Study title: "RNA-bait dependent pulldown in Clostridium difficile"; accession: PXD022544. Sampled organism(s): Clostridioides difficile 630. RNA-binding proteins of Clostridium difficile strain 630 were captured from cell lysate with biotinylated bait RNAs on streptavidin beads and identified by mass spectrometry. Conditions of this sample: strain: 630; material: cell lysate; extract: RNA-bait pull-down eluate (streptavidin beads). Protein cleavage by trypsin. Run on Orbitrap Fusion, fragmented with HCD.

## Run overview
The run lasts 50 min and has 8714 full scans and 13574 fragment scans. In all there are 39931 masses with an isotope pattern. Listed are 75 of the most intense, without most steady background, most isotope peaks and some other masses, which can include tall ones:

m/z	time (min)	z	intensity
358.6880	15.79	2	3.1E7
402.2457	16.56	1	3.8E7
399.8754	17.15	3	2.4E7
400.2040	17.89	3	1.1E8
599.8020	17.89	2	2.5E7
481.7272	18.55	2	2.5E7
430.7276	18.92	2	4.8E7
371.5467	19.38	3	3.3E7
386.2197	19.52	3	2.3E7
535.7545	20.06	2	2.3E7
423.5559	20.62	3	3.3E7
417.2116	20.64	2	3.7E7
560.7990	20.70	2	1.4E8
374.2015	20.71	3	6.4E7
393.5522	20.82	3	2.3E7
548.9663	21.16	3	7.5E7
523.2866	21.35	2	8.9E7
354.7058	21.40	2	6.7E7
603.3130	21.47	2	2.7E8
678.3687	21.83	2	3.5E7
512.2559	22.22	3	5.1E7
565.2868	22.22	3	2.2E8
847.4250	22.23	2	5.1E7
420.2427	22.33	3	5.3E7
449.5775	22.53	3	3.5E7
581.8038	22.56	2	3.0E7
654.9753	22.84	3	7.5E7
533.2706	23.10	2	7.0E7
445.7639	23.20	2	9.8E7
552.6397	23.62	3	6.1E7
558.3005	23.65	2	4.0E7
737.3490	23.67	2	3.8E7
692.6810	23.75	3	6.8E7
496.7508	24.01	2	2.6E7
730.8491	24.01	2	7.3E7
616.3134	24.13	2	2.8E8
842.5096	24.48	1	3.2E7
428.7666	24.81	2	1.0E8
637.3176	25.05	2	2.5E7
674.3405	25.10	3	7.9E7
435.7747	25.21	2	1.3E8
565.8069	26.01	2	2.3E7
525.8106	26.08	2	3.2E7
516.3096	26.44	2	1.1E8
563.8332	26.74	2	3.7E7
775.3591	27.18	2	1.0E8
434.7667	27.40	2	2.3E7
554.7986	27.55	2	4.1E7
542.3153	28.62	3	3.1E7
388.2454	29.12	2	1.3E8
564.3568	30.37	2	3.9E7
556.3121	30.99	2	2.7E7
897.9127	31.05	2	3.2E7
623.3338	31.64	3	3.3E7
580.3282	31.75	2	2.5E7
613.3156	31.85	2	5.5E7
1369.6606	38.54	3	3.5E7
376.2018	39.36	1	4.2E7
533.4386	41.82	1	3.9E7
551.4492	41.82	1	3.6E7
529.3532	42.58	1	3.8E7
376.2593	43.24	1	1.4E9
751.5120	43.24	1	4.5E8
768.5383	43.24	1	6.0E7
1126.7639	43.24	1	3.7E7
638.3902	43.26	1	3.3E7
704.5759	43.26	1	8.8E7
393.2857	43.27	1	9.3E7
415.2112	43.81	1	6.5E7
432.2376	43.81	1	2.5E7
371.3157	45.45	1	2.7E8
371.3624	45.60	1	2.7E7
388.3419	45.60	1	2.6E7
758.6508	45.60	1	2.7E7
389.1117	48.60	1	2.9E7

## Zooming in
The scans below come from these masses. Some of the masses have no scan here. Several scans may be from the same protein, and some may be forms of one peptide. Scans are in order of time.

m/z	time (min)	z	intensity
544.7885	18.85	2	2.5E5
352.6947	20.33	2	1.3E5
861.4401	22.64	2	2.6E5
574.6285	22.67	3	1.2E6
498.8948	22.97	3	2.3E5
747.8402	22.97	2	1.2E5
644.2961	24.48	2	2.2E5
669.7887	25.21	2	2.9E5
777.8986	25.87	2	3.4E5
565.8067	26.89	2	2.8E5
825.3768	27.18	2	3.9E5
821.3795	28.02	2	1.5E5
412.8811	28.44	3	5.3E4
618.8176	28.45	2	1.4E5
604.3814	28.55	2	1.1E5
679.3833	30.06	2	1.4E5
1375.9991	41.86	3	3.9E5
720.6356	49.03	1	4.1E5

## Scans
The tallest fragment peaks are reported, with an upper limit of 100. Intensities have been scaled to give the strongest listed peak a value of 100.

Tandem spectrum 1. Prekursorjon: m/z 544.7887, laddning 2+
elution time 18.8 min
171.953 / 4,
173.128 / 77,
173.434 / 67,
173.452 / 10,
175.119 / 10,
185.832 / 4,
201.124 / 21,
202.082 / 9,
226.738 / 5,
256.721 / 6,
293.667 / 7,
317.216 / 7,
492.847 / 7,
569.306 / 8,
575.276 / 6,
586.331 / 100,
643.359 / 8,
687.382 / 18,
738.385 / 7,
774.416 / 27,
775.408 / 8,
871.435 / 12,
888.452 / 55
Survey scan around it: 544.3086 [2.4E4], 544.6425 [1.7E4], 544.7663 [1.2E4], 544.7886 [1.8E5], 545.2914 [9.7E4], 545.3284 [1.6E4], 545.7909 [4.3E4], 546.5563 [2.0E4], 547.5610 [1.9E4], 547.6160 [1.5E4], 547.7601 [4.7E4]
Assignment: SLNSTPQSVR (0.99)
Peak assignments:
a2 173.128
y1 175.119
b2 201.124
int NS 202.082
y5++ 293.667
y5-NH3 569.306
y5 586.331
y6 687.382
y7 774.416
y8-NH3 871.435
y8 888.452

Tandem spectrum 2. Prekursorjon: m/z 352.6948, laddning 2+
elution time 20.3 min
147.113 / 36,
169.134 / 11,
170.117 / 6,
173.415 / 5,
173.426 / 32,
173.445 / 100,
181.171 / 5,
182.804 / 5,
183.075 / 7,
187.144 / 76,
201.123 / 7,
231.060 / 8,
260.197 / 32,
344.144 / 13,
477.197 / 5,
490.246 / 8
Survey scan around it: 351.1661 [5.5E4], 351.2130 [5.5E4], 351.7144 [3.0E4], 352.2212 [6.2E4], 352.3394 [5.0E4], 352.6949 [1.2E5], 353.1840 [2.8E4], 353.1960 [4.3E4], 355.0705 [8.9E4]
Assignment: no peptide assigned

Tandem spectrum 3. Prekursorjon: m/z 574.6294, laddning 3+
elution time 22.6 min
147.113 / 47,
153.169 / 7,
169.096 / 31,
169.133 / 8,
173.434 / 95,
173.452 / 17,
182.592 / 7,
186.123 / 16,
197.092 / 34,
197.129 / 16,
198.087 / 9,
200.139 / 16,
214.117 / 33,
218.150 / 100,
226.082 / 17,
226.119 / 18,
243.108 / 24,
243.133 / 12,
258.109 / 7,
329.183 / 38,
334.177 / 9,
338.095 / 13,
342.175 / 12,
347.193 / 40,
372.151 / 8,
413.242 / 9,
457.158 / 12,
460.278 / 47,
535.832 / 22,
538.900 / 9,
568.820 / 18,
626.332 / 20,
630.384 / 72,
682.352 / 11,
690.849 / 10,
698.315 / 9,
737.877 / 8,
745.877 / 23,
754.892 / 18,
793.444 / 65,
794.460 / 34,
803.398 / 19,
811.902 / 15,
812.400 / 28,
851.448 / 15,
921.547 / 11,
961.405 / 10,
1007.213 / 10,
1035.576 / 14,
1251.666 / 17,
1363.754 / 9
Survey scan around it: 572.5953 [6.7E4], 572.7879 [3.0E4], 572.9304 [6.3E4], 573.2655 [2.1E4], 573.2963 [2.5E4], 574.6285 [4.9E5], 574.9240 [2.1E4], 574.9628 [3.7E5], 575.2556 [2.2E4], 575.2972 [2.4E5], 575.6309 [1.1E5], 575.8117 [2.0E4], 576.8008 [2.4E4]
Assignment: VNQEDTNKYGIIEAK (0.99)
Peak assignments:
y1 147.113
a2 186.123
b2-NH3 197.092
y2-H2O 200.139
b2 214.117
y2 218.150
int NQ 243.108
int IE 243.133
int QE 258.109
y3-H2O 329.183
int YGI 334.177
b3 342.175
y3 347.193
int NQE 372.151
int GIIE 413.242
y4 460.278
y10++ 568.820
y11++ 626.332
y6 630.384
y12-NH3++ 682.352
y12++ 690.849
y13-H2O++ 745.877
y13++ 754.892
y7 793.444
y14-NH3++ 803.398
y14++ 811.902
y14++ 13C 812.400
y8 921.547
y9 1035.576
y11 1251.666

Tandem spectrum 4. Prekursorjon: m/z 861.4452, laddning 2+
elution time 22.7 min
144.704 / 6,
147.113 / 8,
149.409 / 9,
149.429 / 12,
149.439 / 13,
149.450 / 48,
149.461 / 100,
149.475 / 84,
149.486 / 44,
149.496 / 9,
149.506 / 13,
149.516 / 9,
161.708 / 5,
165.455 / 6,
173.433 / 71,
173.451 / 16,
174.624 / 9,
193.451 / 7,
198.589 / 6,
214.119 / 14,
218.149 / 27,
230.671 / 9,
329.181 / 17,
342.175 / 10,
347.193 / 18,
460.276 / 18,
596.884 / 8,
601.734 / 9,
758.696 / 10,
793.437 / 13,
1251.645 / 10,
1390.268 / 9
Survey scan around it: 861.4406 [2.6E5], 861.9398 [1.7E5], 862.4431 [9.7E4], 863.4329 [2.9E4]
The same neutral mass as scan 3, in a different charge state and at about the same time. Shared peaks include scan 3's b2, b3, y1, y2, y3, y4, y7 and y11.
Assignment: VNQEDTNKYGIIEAK (0.90)
Peak assignments:
y1 147.113
b2 214.119
y2 218.149
y3-H2O 329.181
b3 342.175
y3 347.193
y4 460.276
y7 793.437
y11 1251.645

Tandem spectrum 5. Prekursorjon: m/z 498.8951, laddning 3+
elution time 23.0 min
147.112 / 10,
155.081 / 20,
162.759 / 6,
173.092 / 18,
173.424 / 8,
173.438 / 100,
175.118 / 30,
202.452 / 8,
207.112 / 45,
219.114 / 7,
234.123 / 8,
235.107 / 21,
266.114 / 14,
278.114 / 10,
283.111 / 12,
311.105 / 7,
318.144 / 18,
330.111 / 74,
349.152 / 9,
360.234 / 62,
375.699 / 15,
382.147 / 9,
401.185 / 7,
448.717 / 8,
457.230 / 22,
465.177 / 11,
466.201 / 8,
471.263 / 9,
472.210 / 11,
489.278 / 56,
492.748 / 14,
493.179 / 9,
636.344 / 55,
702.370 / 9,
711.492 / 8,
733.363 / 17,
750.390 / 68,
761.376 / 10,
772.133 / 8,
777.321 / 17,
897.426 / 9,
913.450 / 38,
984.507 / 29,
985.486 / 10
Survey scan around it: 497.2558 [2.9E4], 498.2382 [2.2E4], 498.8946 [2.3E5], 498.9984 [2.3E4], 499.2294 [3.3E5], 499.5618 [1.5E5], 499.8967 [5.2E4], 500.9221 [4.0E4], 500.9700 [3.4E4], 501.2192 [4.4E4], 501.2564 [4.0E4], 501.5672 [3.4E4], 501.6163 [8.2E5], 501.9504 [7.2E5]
Assignment: EAM(ox)YAYNFEGKR (0.99)
Peak assignments:
a2 173.092
y1 175.118
int YA-CO 207.112
int YA 235.107
int YN 278.114
int M(ox)Y-CO 283.111
int M(ox)Y 311.105
b3-H2O 330.111
int AYN 349.152
y3 360.234
y6++ 375.699
y7-NH3++ 448.717
y7++ 457.230
y4-H2O 471.263
y4 489.278
y8++ 492.748
b4-H2O 493.179
y5 636.344
y6-NH3 733.363
y6 750.390
y7 913.450

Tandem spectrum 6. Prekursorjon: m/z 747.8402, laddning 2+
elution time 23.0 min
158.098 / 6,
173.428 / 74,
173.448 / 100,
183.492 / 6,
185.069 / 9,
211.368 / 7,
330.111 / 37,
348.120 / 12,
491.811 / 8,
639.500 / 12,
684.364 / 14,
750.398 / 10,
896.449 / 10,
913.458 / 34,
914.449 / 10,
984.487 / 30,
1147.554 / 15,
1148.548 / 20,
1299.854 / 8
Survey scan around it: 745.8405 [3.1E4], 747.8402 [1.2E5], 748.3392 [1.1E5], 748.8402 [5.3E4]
Assignment: EAM(ox)YAYNFEGKR (0.90)
Peak assignments:
b3-H2O 330.111
b3 348.120
y6 750.398
y7 913.458
y8 984.487
y9 1147.554
y9 13C 1148.548

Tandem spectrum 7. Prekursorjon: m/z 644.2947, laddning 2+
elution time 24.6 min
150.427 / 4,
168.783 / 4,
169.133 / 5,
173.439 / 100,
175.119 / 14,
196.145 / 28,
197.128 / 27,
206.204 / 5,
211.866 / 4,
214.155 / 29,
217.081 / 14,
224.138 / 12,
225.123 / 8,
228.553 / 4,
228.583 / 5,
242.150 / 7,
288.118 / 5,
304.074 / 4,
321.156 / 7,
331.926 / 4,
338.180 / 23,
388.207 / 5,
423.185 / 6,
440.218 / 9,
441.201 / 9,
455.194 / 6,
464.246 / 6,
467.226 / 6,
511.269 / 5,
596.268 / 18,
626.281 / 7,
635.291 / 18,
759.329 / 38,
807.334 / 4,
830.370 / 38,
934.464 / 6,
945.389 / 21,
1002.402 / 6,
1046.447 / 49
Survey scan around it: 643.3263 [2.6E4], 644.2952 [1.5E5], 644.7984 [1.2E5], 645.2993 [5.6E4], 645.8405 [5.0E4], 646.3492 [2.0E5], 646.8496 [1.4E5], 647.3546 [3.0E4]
Assignment: QLTDAYEEYR (0.99)
Peak assignments:
y1 175.119
a2 214.155
int TD 217.081
b2-H2O 224.138
b2-NH3 225.123
b2 242.150
int TDA 288.118
y2-NH3 321.156
y2 338.180
b4-H2O 440.218
b4-NH3 441.201
y3 467.226
y4 596.268
parent-H2O++ 635.291
y5 759.329
y6 830.370
y7 945.389
y8 1046.447

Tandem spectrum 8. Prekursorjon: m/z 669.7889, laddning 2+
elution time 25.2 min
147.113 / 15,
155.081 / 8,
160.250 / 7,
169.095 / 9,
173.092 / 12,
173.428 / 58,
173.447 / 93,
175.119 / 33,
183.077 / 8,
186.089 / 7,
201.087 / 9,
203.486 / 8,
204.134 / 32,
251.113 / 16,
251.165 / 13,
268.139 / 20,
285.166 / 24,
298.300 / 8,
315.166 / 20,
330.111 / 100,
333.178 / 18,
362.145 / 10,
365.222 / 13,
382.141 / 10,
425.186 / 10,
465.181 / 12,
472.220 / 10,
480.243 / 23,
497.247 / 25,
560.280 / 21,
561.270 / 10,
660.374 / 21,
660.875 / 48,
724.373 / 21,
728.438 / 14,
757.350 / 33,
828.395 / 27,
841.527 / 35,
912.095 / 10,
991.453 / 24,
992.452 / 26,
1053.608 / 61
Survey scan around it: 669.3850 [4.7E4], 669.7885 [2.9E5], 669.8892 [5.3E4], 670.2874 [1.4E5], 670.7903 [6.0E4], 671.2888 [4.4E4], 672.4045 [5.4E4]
Against scan 5, this peptide measures about 156.10 Da lighter. Moved by the same mass: scan 5's y3 to 204.134 (y2 here), y4 to 333.178 (y3 here), y5 to 480.243 (y4 here), y7 to 757.350 (y6 here).
Assignment: EAM(ox)YAYNFEGK (0.99)
Peak assignments:
y1 147.113
a2 173.092
b2-H2O 183.077
b2 201.087
y2 204.134
y3-H2O 315.166
b3-H2O 330.111
y3 333.178
int AM(ox)Y 382.141
y4 480.243
y6 757.350
y7 828.395
y8 991.453
y8 13C 992.452

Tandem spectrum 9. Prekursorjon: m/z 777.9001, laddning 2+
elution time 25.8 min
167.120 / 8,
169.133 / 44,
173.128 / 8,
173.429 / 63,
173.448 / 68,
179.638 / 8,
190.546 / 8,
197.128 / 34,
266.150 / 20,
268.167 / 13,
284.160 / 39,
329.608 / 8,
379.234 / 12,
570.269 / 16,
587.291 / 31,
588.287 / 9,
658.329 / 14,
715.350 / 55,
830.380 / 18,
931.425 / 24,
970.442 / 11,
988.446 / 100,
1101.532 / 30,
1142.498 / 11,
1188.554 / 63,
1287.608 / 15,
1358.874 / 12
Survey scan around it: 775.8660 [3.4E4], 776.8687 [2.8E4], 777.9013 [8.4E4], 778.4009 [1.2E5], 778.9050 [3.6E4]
Assignment: GIPVSIGTDGAPSNNR (0.99)
Peak assignments:
int PV-CO 169.133
int PV 197.128
int PVS-H2O 266.150
b3 268.167
int PVS 284.160
y5-NH3 570.269
y5 587.291
y6 658.329
y7 715.350
y8 830.380
y9 931.425
y10-H2O 970.442
y10 988.446
y11 1101.532
y12 1188.554

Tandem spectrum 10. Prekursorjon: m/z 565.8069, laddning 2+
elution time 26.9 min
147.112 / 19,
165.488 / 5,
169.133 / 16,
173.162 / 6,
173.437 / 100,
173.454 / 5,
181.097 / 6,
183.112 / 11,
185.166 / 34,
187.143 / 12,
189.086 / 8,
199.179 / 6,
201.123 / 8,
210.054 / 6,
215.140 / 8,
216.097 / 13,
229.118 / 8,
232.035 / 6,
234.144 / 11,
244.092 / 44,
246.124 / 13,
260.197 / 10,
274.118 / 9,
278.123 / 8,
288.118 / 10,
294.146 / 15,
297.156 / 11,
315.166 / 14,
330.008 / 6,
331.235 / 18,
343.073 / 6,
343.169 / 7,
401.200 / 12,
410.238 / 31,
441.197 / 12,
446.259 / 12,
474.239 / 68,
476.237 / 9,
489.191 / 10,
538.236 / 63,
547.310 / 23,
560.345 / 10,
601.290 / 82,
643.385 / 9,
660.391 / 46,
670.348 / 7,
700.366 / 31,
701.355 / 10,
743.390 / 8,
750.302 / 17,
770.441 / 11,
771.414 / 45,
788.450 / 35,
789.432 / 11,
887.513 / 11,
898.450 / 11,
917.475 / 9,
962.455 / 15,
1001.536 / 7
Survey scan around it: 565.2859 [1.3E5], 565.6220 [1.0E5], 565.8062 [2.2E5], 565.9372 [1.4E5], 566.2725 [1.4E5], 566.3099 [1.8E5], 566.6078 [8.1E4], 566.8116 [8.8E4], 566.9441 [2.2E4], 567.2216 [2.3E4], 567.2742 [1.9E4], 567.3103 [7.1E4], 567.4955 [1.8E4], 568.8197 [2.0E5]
Assignment: GGEVQLTDALK (0.99)
Peak assignments:
y1 147.112
a3 216.097
b3 244.092
y2 260.197
int TDA 288.118
y3 331.235
int LTDA 401.200
y4 446.259
y5 547.310
y6 660.391
y7-H2O 770.441
y7-NH3 771.414
y7 788.450
y8 887.513

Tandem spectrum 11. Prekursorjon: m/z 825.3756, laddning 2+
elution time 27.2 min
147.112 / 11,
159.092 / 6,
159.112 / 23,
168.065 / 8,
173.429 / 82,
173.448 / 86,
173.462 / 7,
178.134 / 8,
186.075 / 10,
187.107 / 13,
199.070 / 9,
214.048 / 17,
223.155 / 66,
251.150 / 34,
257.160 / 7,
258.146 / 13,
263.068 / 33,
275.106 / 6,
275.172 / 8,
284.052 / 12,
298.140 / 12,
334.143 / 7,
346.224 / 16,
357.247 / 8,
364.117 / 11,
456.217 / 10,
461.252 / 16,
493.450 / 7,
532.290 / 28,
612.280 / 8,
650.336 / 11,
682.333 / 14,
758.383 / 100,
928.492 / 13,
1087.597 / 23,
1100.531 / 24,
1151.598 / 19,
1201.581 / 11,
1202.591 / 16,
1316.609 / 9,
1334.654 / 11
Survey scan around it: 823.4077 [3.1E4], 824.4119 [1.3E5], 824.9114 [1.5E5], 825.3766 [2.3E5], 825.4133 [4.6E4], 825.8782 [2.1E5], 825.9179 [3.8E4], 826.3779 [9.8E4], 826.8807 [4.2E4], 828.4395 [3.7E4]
Assignment: SVM(ox)DTGDGLPEAWQK (0.99)
Peak assignments:
y1 147.112
imm. W 159.092
a2 159.112
b2 187.107
y2-H2O 257.160
y2-NH3 258.146
y2 275.172
int PEA 298.140
b3 334.143
int M(ox)DT 364.117
y3 461.252
y4 532.290
int PEAWQ 612.280
y6 758.383
y8 928.492
y10 1100.531
y11 1201.581
y11 13C 1202.591
y12 1316.609

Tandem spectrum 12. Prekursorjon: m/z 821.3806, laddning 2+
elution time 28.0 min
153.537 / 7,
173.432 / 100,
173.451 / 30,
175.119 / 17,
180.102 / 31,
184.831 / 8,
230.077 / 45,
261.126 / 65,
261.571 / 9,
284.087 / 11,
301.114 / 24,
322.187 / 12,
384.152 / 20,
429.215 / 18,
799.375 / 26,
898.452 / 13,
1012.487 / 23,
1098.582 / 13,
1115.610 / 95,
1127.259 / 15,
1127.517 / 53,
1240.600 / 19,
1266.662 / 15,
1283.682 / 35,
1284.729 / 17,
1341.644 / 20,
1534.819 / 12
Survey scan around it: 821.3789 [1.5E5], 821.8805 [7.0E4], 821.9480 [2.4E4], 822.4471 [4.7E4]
Assignment: NDATIDNVNAYEFR (0.99)
Peak assignments:
y1 175.119
b2 230.077
b3-NH3 284.087
b3 301.114
y2 322.187
b4-H2O 384.152
y6 799.375
y8 1012.487
y9 1127.517
y10 1240.600
y11 1341.644

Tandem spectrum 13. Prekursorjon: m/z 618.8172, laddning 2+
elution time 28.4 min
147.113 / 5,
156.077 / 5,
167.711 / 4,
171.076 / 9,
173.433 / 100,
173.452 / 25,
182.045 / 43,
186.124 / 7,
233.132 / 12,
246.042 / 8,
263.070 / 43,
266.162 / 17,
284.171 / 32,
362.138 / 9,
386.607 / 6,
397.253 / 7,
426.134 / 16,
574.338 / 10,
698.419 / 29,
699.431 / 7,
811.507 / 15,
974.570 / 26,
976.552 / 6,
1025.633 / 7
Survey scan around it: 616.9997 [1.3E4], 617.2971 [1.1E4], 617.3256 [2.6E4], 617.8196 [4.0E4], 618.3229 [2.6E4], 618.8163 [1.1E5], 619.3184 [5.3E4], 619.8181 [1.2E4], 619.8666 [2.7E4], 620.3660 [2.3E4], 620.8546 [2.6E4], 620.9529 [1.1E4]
Assignment: DM(ox)YLTSLIHK (0.99)
Peak assignments:
y1 147.113
b2 263.070
y2-H2O 266.162
y2 284.171
y3 397.253
b3 426.134
y6 698.419
y7 811.507
y8 974.570

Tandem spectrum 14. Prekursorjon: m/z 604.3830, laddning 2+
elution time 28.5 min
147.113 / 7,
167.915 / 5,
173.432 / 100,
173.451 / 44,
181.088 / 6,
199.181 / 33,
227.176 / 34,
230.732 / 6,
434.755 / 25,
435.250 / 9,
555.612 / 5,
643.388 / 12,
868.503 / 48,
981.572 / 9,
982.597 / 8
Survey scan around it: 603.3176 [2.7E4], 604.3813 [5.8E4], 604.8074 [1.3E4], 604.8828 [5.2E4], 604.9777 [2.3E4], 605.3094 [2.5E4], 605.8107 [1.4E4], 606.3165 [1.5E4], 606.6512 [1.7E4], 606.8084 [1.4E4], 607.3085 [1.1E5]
Assignment: LILPQQQVIR (0.90)
Peak assignments:
a2 199.181
b2 227.176
y7++ 434.755
y5 643.388
y7 868.503

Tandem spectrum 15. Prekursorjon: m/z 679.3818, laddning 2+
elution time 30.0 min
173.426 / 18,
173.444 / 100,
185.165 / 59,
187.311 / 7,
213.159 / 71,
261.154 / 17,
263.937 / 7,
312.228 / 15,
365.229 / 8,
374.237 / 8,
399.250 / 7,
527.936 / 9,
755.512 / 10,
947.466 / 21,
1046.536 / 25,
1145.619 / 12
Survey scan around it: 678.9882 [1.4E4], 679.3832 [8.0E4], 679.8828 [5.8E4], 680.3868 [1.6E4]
Assignment: VLVVDESELLNK (0.90)
Peak assignments:
a2 185.165
b2 213.159
y2 261.154
b3 312.228
y3 374.237
y8 947.466
y9 1046.536

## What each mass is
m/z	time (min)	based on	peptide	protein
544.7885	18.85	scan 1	SLNSTPQSVR	ATP/GTP-binding protein (Q185U1)
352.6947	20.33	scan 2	unlabelled	-
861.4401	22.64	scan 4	VNQEDTNKYGIIEAK	gtaB1
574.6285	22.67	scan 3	VNQEDTNKYGIIEAK	gtaB1
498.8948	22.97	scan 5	EAM(ox)YAYNFEGKR	gtaB1
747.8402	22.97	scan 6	EAM(ox)YAYNFEGKR	gtaB1
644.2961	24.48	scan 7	QLTDAYEEYR	gtaB1
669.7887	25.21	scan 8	EAM(ox)YAYNFEGK	gtaB1
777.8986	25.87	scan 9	GIPVSIGTDGAPSNNR	Amidohydrolase (Q183D9)
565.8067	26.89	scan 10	GGEVQLTDALK	gtaB1
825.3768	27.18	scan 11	SVM(ox)DTGDGLPEAWQK	Amidohydrolase (Q183D9)
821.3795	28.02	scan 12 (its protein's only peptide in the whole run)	NDATIDNVNAYEFR	purF (rests on one peptide)
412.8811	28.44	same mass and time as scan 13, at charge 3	DM(ox)YLTSLIHK	Amidohydrolase (Q183D9)
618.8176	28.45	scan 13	DM(ox)YLTSLIHK	Amidohydrolase (Q183D9)
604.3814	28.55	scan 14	LILPQQQVIR	ATP/GTP-binding protein (Q185U1)
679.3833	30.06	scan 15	VLVVDESELLNK	Amidohydrolase (Q183D9)
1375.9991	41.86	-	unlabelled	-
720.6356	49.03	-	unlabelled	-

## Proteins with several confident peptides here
- Scans 1 and 14: 2 peptides of ATP/GTP-binding protein (CD630_21540, Q185U1). These scans cover residues 2-11 and 207-216 of its 402 residues.
- Scans 3, 4, 5, 6, 7, 8 and 10: 5 peptides of UTP--glucose-1-phosphate uridylyltransferase (gtaB1, Q180Y5). These scans cover residues 145-154, 163-177, 226-236 and 242-253 of its 321 residues.
- Scans 9, 11, 13 and 15: 4 peptides of Amidohydrolase (CD630_27050, Q183D9). These scans cover residues 149-163, 301-316, 322-331 and 419-430 of its 454 residues.